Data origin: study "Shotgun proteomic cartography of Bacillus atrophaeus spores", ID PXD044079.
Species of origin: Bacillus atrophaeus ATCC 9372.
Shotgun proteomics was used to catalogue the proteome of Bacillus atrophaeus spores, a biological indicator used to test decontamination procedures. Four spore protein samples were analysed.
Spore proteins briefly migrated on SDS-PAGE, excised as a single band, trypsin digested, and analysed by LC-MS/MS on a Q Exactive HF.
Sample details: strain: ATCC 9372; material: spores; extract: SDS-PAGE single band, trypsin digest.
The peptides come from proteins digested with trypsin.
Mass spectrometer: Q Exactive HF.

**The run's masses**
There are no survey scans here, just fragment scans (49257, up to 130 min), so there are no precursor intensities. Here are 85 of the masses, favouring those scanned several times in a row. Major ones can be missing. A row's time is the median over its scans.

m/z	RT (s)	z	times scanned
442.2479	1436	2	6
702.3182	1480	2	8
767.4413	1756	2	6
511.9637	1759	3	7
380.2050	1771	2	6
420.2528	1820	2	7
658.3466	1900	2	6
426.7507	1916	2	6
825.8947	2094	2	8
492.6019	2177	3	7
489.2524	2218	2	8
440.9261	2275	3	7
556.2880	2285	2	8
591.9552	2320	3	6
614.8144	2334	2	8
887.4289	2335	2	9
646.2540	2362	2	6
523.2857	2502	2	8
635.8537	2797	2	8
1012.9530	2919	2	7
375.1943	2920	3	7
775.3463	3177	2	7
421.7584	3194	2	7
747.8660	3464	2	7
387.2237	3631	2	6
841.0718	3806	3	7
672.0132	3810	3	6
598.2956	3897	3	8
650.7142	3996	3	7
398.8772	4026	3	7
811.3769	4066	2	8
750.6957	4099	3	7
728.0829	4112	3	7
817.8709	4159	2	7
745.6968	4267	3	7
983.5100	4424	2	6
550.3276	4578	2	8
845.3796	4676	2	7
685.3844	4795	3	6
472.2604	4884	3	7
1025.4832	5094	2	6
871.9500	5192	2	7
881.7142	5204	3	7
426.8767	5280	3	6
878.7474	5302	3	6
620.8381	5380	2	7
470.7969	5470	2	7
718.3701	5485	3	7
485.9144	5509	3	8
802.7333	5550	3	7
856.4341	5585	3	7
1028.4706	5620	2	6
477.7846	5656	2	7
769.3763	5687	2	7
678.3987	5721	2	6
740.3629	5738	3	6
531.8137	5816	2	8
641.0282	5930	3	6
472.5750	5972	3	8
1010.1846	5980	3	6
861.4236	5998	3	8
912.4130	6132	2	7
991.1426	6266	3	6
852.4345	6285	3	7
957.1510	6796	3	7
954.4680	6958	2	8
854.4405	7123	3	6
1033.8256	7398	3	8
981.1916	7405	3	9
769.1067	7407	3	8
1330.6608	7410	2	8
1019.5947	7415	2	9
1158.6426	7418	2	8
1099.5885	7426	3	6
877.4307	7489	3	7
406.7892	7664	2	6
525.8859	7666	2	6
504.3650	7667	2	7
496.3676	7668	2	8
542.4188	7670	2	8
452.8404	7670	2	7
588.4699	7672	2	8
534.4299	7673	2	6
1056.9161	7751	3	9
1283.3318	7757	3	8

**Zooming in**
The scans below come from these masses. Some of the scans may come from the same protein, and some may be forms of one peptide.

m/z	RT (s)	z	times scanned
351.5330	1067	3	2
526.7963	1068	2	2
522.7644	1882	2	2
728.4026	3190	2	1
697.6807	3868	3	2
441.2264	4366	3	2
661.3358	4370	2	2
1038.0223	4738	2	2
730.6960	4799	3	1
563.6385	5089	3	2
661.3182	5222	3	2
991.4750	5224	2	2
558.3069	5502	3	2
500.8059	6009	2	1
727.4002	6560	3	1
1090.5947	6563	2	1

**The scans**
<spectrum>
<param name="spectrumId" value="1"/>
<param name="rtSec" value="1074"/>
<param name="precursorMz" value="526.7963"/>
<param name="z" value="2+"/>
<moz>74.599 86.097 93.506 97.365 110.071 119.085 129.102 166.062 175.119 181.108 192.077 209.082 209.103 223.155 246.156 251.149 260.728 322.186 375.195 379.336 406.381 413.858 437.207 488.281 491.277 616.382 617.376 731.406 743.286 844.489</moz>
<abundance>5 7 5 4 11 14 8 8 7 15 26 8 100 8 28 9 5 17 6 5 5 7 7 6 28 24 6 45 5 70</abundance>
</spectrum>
Fragment assignments:
| m/z | ion |
|---|---|
| 175.119 | y1 |
| 246.156 | y2 |
| 375.195 | y3 |
| 488.281 | y4 |
| 616.382 | y5 |
| 731.406 | y6 |
| 844.489 | y7 |
| 491.277 | y8++ |
| 209.103 | b2 |
| 322.186 | b3 |
| 181.108 | a2 |
| 223.155 | HI-CO internal |
| 251.149 | HI internal |
| 86.097 | imm(L/I) |
| 110.071 | imm(H) |
Ranking:
  AHIDKLEAR, 0.99
From: Response regulator aspartate phosphatase (BATR1942_09930, A0ABN3ZBF2)

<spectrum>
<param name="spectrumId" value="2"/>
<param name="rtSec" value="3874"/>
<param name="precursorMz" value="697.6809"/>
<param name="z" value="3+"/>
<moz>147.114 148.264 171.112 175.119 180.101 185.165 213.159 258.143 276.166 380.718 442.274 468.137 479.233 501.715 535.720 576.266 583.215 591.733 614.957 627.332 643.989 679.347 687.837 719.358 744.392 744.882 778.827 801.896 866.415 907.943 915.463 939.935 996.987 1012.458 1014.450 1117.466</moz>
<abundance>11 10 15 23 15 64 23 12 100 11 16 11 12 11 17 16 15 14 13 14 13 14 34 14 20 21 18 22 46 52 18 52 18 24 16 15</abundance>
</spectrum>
Fragment assignments:
| m/z | ion |
|---|---|
| 147.114 | y1 |
| 719.358 | y6 |
| 915.463 | y8 |
| 687.837 | y12++ |
| 744.392 | y13++ |
| 801.896 | y14++ |
| 866.415 | y15++ |
| 939.935 | y16++ |
| 213.159 | b2 |
| 258.143 | y2-H2O |
| 679.347 | y12-NH3++ |
| 907.943 | y16-CH4SO++ |
| 185.165 | a2 |
Ranking:
  VLM[Oxidation]EDISSREPVLSNEEK, 0.90
From: Response regulator aspartate phosphatase (BATR1942_09930, A0ABN3ZBF2)

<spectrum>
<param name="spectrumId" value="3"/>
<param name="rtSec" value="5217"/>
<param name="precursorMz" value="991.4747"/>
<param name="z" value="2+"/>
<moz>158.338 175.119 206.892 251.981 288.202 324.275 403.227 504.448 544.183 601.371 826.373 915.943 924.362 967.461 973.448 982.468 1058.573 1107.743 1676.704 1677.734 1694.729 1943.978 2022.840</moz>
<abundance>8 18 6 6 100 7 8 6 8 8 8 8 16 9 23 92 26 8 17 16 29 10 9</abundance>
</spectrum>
Fragment assignments:
| m/z | ion |
|---|---|
| 175.119 | y1 |
| 288.202 | y2 |
| 1694.729 | b14 |
| 1676.704 | b14-H2O |
| 1677.734 | b14-NH3 |
| 982.468 | precursor-H2O++ |
Ranking:
  FLDTC[Carbamidomethyl]QSIQTANEWLR, 0.60
From: Gamma-D-glutamyl-L-diamino acid endopeptidase (BATR1942_10730, A0ABM5LYX9), if the peptide is right

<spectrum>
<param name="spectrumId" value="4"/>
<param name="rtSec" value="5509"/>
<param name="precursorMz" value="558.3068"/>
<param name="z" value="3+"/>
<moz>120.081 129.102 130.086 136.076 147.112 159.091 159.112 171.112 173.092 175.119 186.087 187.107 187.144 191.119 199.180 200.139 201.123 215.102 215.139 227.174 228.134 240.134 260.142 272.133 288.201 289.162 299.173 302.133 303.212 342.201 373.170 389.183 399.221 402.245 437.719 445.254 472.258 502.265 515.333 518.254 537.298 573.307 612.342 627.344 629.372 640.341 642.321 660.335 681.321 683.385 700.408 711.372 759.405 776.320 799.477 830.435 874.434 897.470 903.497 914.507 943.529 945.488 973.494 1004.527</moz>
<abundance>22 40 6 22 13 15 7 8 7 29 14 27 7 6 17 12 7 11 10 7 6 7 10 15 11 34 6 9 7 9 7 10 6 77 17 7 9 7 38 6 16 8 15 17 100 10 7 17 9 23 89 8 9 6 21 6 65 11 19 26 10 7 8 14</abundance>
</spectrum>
Fragment assignments:
| m/z | ion |
|---|---|
| 175.119 | y1 |
| 289.162 | y2 |
| 402.245 | y3 |
| 515.333 | y4 |
| 629.372 | y5 |
| 700.408 | y6 |
| 799.477 | y7 |
| 914.507 | y8 |
| 260.142 | b2 |
| 389.183 | b3 |
| 502.265 | b4 |
| 573.307 | b5 |
| 660.335 | b6 |
| 759.405 | b7 |
| 874.434 | b8 |
| 437.719 | b8++ |
| 973.494 | b9 |
| 272.133 | y2-NH3 |
| 612.342 | y5-NH3 |
| 683.385 | y6-NH3 |
| 897.470 | y8-NH3 |
| 642.321 | b6-H2O |
| 159.112 | SV-CO internal |
| 171.112 | VA internal |
| 186.087 | AN internal |
| 187.107 | SV internal |
| 199.180 | LI-CO internal |
| 200.139 | NL-CO internal |
| 215.102 | VD internal |
| 227.174 | LI internal |
| 228.134 | NL internal |
| 299.173 | ANL internal |
| 302.133 | SVD internal |
| 373.170 | ASVD internal |
Ranking:
  MKEIASVDVANLINR, 0.98
From: Response regulator aspartate phosphatase (BATR1942_09930, A0ABN3ZBF2)

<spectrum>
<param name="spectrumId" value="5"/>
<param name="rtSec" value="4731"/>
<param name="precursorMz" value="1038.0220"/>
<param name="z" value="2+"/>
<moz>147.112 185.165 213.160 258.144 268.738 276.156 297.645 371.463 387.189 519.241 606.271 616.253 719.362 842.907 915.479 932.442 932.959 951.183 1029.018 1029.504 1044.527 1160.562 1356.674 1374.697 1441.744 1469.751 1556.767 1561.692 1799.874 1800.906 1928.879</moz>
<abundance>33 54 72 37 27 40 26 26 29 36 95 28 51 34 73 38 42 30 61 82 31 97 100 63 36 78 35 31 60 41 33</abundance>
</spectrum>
Compared with scan 2, this peptide measures about 15.99 Da lighter. Recurring here: scan 2's b2, y1, y6 and y8.
Fragment assignments:
| m/z | ion |
|---|---|
| 147.112 | y1 |
| 276.156 | y2 |
| 519.241 | y4 |
| 606.271 | y5 |
| 719.362 | y6 |
| 915.479 | y8 |
| 1044.527 | y9 |
| 1374.697 | y12 |
| 213.160 | b2 |
| 1160.562 | b10 |
| 1356.674 | b12 |
| 1469.751 | b13 |
| 1799.874 | b16 |
| 258.144 | y2-H2O |
| 387.189 | y3-H2O |
| 185.165 | a2 |
| 1029.018 | precursor-H2O++ |
| 1029.504 | precursor-NH3++ |
Ranking:
  VLMEDISSREPVLSNEEK, 0.99
From: Response regulator aspartate phosphatase (BATR1942_09930, A0ABN3ZBF2)

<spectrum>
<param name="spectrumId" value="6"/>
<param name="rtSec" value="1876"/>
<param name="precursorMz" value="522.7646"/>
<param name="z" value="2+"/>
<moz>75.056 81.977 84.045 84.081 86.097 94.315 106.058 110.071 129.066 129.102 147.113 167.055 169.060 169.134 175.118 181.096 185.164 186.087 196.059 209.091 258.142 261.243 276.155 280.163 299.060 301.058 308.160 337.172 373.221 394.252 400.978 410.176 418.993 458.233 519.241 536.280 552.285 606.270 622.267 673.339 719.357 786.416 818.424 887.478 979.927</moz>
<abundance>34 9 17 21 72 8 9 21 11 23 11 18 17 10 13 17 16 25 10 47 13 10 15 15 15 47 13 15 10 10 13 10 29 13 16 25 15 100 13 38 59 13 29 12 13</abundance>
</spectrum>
Compared with scan 5, this peptide measures about 1030.51 Da lighter. Recurring here: that scan's y1, y2, y4, y5 and y6.
Fragment assignments:
| m/z | ion |
|---|---|
| 147.113 | y1 |
| 276.155 | y2 |
| 519.241 | y4 |
| 606.270 | y5 |
| 719.357 | y6 |
| 818.424 | y7 |
| 129.102 | y1-H2O |
| 258.142 | y2-H2O |
| 209.091 | b2-H2O |
| 308.160 | b3-H2O |
| 84.045 | imm(E-H2O) |
| 84.081 | imm(K-NH3) |
| 86.097 | imm(L/I) |
Ranking:
  EPVLSNEEK, 0.99
From: Response regulator aspartate phosphatase (BATR1942_09930, A0ABN3ZBF2)
Another precursor seems to contribute: GQEM[Oxidation]SQTIHYTPR, 3+, precursor 521.91. Ions: y1 175.118, b2 186.087, y3 373.221, y4 536.280, y5 673.339, y7 887.478

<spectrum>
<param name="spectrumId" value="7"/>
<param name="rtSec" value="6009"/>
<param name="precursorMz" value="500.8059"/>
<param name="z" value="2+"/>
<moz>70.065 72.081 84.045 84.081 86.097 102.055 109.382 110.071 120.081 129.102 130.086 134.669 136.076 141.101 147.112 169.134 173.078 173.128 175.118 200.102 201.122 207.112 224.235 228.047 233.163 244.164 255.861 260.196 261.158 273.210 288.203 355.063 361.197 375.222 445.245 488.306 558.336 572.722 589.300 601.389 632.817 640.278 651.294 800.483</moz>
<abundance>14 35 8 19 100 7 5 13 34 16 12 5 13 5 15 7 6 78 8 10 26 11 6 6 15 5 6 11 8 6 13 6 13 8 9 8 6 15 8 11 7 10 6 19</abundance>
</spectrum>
Fragment assignments:
| m/z | ion |
|---|---|
| 147.112 | y1 |
| 260.196 | y2 |
| 375.222 | y3 |
| 488.306 | y4 |
| 601.389 | y5 |
| 800.483 | y7 |
| 201.122 | b2 |
| 129.102 | y1-H2O |
| 130.086 | y1-NH3 |
| 173.128 | a2 |
| 244.164 | a3 |
| 200.102 | AQ internal |
| 84.045 | imm(Q-NH3) |
| 84.081 | imm(K-NH3) |
| 86.097 | imm(L/I) |
Ranking:
  SLAQLIDIK, 0.99
From: Uncharacterized protein (BATR1942_00030, A0ABN3Z9Z5)

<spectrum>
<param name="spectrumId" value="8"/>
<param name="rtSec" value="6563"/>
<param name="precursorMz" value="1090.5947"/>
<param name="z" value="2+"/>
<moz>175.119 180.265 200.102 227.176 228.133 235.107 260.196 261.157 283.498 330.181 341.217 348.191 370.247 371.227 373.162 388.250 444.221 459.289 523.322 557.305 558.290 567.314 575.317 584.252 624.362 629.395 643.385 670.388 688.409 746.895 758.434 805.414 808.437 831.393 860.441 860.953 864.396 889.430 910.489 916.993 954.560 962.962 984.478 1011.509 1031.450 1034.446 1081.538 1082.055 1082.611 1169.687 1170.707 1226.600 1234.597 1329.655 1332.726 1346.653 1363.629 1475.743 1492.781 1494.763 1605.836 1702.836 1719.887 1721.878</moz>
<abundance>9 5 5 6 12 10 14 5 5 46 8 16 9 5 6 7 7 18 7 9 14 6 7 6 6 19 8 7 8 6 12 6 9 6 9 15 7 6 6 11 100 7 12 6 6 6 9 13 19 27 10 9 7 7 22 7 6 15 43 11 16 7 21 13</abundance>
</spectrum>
Fragment assignments:
| m/z | ion |
|---|---|
| 260.196 | y2 |
| 388.250 | y3 |
| 459.289 | y4 |
| 629.395 | y6 |
| 758.434 | y7 |
| 954.560 | y9 |
| 1169.687 | y11 |
| 1332.726 | y12 |
| 1492.781 | y13 |
| 746.895 | y13++ |
| 1605.836 | y14 |
| 1719.887 | y15 |
| 916.993 | y16++ |
| 235.107 | b2 |
| 348.191 | b3 |
| 575.317 | b5 |
| 688.409 | b6 |
| 1011.509 | b8 |
| 1226.600 | b10 |
| 1721.878 | b15 |
| 371.227 | y3-NH3 |
| 1475.743 | y13-NH3 |
| 330.181 | b3-H2O |
| 557.305 | b5-H2O |
| 558.290 | b5-NH3 |
| 670.388 | b6-H2O |
| 831.393 | b7-NH3 |
| 200.102 | AQ internal |
| 227.176 | IL internal |
| 228.133 | LN internal |
| 341.217 | ILN internal |
| 567.314 | PVEGLA internal |
Ranking:
  FSILNLC[Carbamidomethyl]YSKPVEGLAQIK, 0.99
From: Response regulator aspartate phosphatase (BATR1942_09930, A0ABN3ZBF2)

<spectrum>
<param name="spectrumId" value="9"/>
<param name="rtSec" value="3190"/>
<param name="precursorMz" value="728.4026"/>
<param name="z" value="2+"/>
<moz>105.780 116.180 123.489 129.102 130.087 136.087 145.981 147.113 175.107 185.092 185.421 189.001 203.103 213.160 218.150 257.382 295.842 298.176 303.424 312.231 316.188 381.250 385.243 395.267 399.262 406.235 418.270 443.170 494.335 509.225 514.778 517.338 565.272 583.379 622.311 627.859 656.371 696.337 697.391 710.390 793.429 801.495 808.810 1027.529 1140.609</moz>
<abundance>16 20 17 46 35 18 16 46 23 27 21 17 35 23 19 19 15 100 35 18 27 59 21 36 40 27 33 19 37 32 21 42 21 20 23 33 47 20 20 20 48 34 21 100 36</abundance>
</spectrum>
Fragment assignments:
| m/z | ion |
|---|---|
| 147.113 | y1 |
| 218.150 | y2 |
| 406.235 | y4 |
| 656.371 | y6 |
| 793.429 | y7 |
| 1027.529 | y9 |
| 1140.609 | y10 |
| 203.103 | b2 |
| 316.188 | b3 |
| 129.102 | y1-H2O |
| 130.087 | y1-NH3 |
| 185.092 | b2-H2O |
| 298.176 | b3-H2O |
| 175.107 | a2 |
| 509.225 | SFHH internal |
Ranking:
  TTLLSFHHLSTAK, 0.99
From: Response regulator aspartate phosphatase (BATR1942_09930, A0ABN3ZBF2)

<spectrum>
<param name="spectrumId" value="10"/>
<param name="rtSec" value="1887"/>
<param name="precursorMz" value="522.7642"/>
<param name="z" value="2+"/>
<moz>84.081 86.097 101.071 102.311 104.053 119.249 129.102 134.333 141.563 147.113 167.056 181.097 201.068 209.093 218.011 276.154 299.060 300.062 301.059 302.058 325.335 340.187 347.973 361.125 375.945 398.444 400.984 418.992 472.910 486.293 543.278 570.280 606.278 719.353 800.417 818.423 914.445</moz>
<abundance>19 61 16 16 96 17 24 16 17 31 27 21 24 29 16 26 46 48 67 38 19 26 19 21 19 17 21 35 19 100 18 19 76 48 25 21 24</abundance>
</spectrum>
Same precursor as scan 6 and at about the same time. The peaks in common include scan 6's y1, y2, y5, y6 and y7.
Fragment assignments:
| m/z | ion |
|---|---|
| 147.113 | y1 |
| 276.154 | y2 |
| 606.278 | y5 |
| 719.353 | y6 |
| 818.423 | y7 |
| 129.102 | y1-H2O |
| 800.417 | y7-H2O |
| 209.093 | b2-H2O |
| 84.081 | imm(K-NH3) |
| 86.097 | imm(L/I) |
Ranking:
  EPVLSNEEK, 0.99
From: Response regulator aspartate phosphatase (BATR1942_09930, A0ABN3ZBF2)

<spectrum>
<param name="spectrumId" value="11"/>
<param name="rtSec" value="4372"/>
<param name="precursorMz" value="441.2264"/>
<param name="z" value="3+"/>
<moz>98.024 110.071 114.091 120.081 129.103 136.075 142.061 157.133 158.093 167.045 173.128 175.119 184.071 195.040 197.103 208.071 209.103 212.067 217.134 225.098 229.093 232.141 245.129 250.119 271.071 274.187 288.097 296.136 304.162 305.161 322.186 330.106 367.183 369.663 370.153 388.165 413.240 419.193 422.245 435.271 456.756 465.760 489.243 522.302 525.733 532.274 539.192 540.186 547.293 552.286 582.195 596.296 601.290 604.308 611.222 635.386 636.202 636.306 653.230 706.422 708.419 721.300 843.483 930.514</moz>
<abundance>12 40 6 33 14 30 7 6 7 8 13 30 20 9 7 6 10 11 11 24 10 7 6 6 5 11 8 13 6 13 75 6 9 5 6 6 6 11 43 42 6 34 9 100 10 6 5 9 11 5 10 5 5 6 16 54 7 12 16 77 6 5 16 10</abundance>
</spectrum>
Fragment assignments:
| m/z | ion |
|---|---|
| 175.119 | y1 |
| 322.186 | y2 |
| 435.271 | y3 |
| 522.302 | y4 |
| 635.386 | y5 |
| 706.422 | y6 |
| 843.483 | y7 |
| 422.245 | y7++ |
| 930.514 | y8 |
| 465.760 | y8++ |
| 547.293 | y9++ |
| 604.308 | y10++ |
| 229.093 | b2 |
| 158.093 | y1-NH3 |
| 305.161 | y2-NH3 |
| 413.240 | y7-H2O++ |
| 456.756 | y8-H2O++ |
| 212.067 | b2-NH3 |
| 197.103 | SH-CO internal |
| 209.103 | HA internal |
| 225.098 | SH internal |
| 296.136 | SHA internal |
| 110.071 | imm(H) |
| 120.081 | imm(F) |
| 136.075 | imm(Y) |
Ranking:
  NNYSHALSLFR, 0.99
From: Response regulator aspartate phosphatase (BATR1942_09930, A0ABN3ZBF2)

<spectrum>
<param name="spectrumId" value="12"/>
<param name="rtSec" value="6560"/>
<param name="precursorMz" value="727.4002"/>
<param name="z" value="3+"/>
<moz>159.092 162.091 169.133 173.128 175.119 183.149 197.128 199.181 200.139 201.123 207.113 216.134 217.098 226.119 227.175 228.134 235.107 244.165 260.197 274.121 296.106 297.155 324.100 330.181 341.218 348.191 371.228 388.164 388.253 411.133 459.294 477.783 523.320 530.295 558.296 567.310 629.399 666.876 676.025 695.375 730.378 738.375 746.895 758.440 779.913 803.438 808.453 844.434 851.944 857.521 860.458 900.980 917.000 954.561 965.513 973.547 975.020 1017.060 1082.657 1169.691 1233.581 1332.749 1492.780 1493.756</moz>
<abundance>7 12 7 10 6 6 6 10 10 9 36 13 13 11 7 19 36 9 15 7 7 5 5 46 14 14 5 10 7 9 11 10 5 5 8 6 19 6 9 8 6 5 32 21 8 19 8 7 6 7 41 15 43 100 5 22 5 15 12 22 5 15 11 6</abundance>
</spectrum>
The same neutral mass as scan 8, in a different charge state and at about the same time. Recurring here: scan 8's y6, y7, y9, y11, y12, y13, y13++ and y16++.
Fragment assignments:
| m/z | ion |
|---|---|
| 260.197 | y2 |
| 388.253 | y3 |
| 459.294 | y4 |
| 629.399 | y6 |
| 758.440 | y7 |
| 954.561 | y9 |
| 477.783 | y9++ |
| 1082.657 | y10 |
| 1169.691 | y11 |
| 1332.749 | y12 |
| 666.876 | y12++ |
| 1492.780 | y13 |
| 746.895 | y13++ |
| 803.438 | y14++ |
| 860.458 | y15++ |
| 917.000 | y16++ |
| 973.547 | y17++ |
| 1017.060 | y18++ |
| 235.107 | b2 |
| 348.191 | b3 |
| 371.228 | y3-NH3 |
| 738.375 | y13-NH3++ |
| 851.944 | y15-NH3++ |
| 217.098 | b2-H2O |
| 330.181 | b3-H2O |
| 558.296 | b5-NH3 |
| 207.113 | a2 |
| 169.133 | PV-CO internal |
| 173.128 | SI-CO internal |
| 197.128 | PV internal |
| 199.181 | IL-CO internal |
| 200.139 | LN-CO internal |
| 201.123 | SI internal |
| 216.134 | SK internal |
| 227.175 | IL internal |
| 228.134 | LN internal |
| 274.121 | LC[Carbamidomethyl] internal |
| 296.106 | C[Carbamidomethyl]Y-CO internal |
| 324.100 | C[Carbamidomethyl]Y internal |
| 341.218 | ILN internal |
| 388.164 | NLC[Carbamidomethyl] internal |
| 411.133 | C[Carbamidomethyl]YS internal |
| 567.310 | PVEGLA internal |
Ranking:
  FSILNLC[Carbamidomethyl]YSKPVEGLAQIK, 0.99
From: Response regulator aspartate phosphatase (BATR1942_09930, A0ABN3ZBF2)

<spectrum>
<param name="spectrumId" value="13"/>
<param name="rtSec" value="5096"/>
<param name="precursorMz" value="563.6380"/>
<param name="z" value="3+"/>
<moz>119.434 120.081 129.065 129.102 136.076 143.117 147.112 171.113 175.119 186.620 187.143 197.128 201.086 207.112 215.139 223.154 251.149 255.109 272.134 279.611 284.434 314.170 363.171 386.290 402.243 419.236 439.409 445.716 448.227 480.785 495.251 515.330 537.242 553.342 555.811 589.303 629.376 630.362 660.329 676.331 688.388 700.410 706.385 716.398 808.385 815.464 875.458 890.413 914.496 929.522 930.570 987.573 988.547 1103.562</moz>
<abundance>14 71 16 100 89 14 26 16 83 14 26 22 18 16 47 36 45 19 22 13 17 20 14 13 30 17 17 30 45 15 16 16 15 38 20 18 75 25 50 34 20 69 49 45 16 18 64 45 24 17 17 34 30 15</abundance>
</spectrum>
Against scan 4, this peptide measures about 15.99 Da heavier. The peaks in common include scan 4's y1, y3, y4, y5, y6 and y8. Moved by the same mass, divided by the ion's charge: scan 4's b5 to 589.303, b6 to 676.331, b8 to 890.413, b8++ to 445.716.
Fragment assignments:
| m/z | ion |
|---|---|
| 175.119 | y1 |
| 402.243 | y3 |
| 515.330 | y4 |
| 629.376 | y5 |
| 700.410 | y6 |
| 914.496 | y8 |
| 589.303 | b5 |
| 676.331 | b6 |
| 890.413 | b8 |
| 445.716 | b8++ |
| 495.251 | b9++ |
| 272.134 | y2-NH3 |
| 314.170 | EIA internal |
Ranking:
  M[Oxidation]KEIASVDVANLINR, 0.99
From: Response regulator aspartate phosphatase (BATR1942_09930, A0ABN3ZBF2)

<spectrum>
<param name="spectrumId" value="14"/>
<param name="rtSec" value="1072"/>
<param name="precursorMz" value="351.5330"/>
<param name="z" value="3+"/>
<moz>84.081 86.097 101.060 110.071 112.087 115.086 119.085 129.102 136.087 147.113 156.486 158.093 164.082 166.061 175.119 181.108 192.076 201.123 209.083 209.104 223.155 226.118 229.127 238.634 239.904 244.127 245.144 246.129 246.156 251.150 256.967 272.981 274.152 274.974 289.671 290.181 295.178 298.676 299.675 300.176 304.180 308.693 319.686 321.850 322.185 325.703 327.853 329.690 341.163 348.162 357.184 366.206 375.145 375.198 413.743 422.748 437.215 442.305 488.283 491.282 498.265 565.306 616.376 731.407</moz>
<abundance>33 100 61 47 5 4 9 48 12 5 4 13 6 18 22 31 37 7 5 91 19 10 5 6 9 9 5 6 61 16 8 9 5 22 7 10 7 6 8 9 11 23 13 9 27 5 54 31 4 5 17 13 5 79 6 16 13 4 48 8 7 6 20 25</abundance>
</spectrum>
Same neutral mass as scan 1, in a different charge state and at about the same time. Shared peaks include that scan's b3, y1, y2, y3, y4, y5, y6 and y8++.
Fragment assignments:
| m/z | ion |
|---|---|
| 175.119 | y1 |
| 246.156 | y2 |
| 375.198 | y3 |
| 488.283 | y4 |
| 616.376 | y5 |
| 308.693 | y5++ |
| 731.407 | y6 |
| 366.206 | y6++ |
| 422.748 | y7++ |
| 491.282 | y8++ |
| 327.853 | y8+++ |
| 209.104 | b2 |
| 322.185 | b3 |
| 437.215 | b4 |
| 565.306 | b5 |
| 158.093 | y1-NH3 |
| 229.127 | y2-NH3 |
| 357.184 | y3-H2O |
| 300.176 | y5-NH3++ |
| 413.743 | y7-H2O++ |
| 304.180 | b3-H2O |
| 274.152 | b5-H2O++ |
| 181.108 | a2 |
| 223.155 | HI-CO internal |
| 244.127 | DK internal |
| 251.150 | HI internal |
| 84.081 | imm(K-NH3) |
| 86.097 | imm(L/I) |
| 110.071 | imm(H) |
| 112.087 | imm(R-NH3) |
Ranking:
  AHIDKLEAR, 0.99
From: Response regulator aspartate phosphatase (BATR1942_09930, A0ABN3ZBF2)

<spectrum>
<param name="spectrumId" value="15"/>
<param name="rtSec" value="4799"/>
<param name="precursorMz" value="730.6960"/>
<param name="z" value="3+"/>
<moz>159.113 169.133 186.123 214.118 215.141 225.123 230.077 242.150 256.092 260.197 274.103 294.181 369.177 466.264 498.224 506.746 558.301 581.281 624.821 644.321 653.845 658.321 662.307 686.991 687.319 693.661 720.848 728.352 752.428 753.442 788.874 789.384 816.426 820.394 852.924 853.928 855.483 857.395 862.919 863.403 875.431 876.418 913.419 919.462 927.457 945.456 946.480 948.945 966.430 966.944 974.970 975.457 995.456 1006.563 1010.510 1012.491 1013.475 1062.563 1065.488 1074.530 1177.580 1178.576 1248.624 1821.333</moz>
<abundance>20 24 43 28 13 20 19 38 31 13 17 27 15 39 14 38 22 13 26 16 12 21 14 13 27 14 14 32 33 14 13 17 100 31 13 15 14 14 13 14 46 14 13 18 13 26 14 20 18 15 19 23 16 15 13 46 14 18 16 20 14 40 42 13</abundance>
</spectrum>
Fragment assignments:
| m/z | ion |
|---|---|
| 294.181 | y2 |
| 466.264 | y4 |
| 581.281 | y5 |
| 728.352 | y6 |
| 875.431 | y7 |
| 1012.491 | y8 |
| 506.746 | y8++ |
| 788.874 | y13++ |
| 852.924 | y14++ |
| 974.970 | y16++ |
| 242.150 | b2 |
| 1065.488 | b9 |
| 1178.576 | b10 |
| 658.321 | b11++ |
| 862.919 | b14++ |
| 913.419 | b15++ |
| 948.945 | b16++ |
| 995.456 | y8-NH3 |
| 225.123 | b2-NH3 |
| 1013.475 | b17-H2O++ |
Ranking:
  IQEDKHNEAIHFFDTAFK, 0.90
From: Response regulator aspartate phosphatase (BATR1942_09930, A0ABN3ZBF2)

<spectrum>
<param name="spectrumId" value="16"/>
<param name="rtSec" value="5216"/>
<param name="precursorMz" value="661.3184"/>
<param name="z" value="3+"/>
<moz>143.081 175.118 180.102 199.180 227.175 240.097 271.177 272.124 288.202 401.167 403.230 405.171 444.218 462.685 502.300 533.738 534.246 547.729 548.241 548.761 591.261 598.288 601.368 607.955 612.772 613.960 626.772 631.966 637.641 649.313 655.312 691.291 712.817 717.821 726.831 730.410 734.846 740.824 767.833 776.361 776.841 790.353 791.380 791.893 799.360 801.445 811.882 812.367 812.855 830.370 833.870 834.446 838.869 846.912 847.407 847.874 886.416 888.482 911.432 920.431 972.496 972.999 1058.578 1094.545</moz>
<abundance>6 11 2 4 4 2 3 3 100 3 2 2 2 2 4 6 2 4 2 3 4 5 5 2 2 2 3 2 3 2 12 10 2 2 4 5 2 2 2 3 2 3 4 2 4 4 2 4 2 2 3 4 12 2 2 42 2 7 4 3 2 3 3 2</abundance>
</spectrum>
Fragment assignments:
| m/z | ion |
|---|---|
| 175.118 | y1 |
| 288.202 | y2 |
| 271.177 | y2-NH3 |
| 655.312 | precursor-H2O+++ |
Ranking:
  FLDTC[Carbamidomethyl]QSIQTANEWLR, 0.60
From: Gamma-D-glutamyl-L-diamino acid endopeptidase (BATR1942_10730, A0ABM5LYX9), if the peptide is right

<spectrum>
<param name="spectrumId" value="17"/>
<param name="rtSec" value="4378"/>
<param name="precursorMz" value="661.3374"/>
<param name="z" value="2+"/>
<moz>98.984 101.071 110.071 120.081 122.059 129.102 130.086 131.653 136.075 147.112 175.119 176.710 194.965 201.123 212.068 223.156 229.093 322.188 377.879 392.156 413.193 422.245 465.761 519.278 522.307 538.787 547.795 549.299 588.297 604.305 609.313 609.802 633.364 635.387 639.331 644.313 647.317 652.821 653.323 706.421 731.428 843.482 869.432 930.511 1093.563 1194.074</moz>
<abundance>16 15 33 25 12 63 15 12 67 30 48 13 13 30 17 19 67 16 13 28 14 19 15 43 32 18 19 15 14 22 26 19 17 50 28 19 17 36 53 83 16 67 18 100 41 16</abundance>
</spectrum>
Same neutral mass as scan 11, in a different charge state and at about the same time. The peaks in common include scan 11's y2, y4, y5, y6, y7, y7++, y8 and y8++.
Fragment assignments:
| m/z | ion |
|---|---|
| 175.119 | y1 |
| 322.188 | y2 |
| 522.307 | y4 |
| 635.387 | y5 |
| 706.421 | y6 |
| 843.482 | y7 |
| 422.245 | y7++ |
| 930.511 | y8 |
| 465.761 | y8++ |
| 229.093 | b2 |
| 392.156 | b3 |
| 212.068 | b2-NH3 |
| 652.821 | precursor-NH3++ |
| 201.123 | LS internal |
| 110.071 | imm(H) |
| 120.081 | imm(F) |
| 136.075 | imm(Y) |
| 653.323 | precursor-NH3++ isotope |
Ranking:
  NNYSHALSLFR, 0.99
From: Response regulator aspartate phosphatase (BATR1942_09930, A0ABN3ZBF2)

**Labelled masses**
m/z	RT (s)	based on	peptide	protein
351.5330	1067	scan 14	AHIDKLEAR	Response regulator aspartate phosphatase (A0ABN3ZBF2)
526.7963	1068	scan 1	AHIDKLEAR	Response regulator aspartate phosphatase (A0ABN3ZBF2)
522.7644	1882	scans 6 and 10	EPVLSNEEK	Response regulator aspartate phosphatase (A0ABN3ZBF2)
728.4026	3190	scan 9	TTLLSFHHLSTAK	Response regulator aspartate phosphatase (A0ABN3ZBF2)
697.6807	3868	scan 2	VLM[Oxidation]EDISSREPVLSNEEK	Response regulator aspartate phosphatase (A0ABN3ZBF2)
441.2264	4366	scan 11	NNYSHALSLFR	Response regulator aspartate phosphatase (A0ABN3ZBF2)
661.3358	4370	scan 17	NNYSHALSLFR	Response regulator aspartate phosphatase (A0ABN3ZBF2)
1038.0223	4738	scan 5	VLMEDISSREPVLSNEEK	Response regulator aspartate phosphatase (A0ABN3ZBF2)
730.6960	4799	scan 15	IQEDKHNEAIHFFDTAFK	Response regulator aspartate phosphatase (A0ABN3ZBF2)
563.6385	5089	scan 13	M[Oxidation]KEIASVDVANLINR	Response regulator aspartate phosphatase (A0ABN3ZBF2)
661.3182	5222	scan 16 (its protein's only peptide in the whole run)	FLDTC[Carbamidomethyl]QSIQTANEWLR (uncertain)	Gamma-D-glutamyl-L-diamino acid endopeptidase (A0ABM5LYX9), if the peptide is right (rests on one peptide)
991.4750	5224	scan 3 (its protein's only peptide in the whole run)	FLDTC[Carbamidomethyl]QSIQTANEWLR (uncertain)	Gamma-D-glutamyl-L-diamino acid endopeptidase (A0ABM5LYX9), if the peptide is right (rests on one peptide)
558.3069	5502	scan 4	MKEIASVDVANLINR	Response regulator aspartate phosphatase (A0ABN3ZBF2)
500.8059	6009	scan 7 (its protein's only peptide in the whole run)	SLAQLIDIK	Uncharacterized protein (A0ABN3Z9Z5) (rests on one peptide)
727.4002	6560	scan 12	FSILNLC[Carbamidomethyl]YSKPVEGLAQIK	Response regulator aspartate phosphatase (A0ABN3ZBF2)
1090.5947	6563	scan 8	FSILNLC[Carbamidomethyl]YSKPVEGLAQIK	Response regulator aspartate phosphatase (A0ABN3ZBF2)

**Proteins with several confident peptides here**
- Scans 1, 2, 4, 5, 6, 8, 9, 10, 11, 12, 13, 14, 15 and 17: 8 peptides of Response regulator aspartate phosphatase (BATR1942_09930, A0ABN3ZBF2). These scans cover residues 1-15, 61-78, 101-111, 142-154, 219-236 and 291-318 of its 363 residues.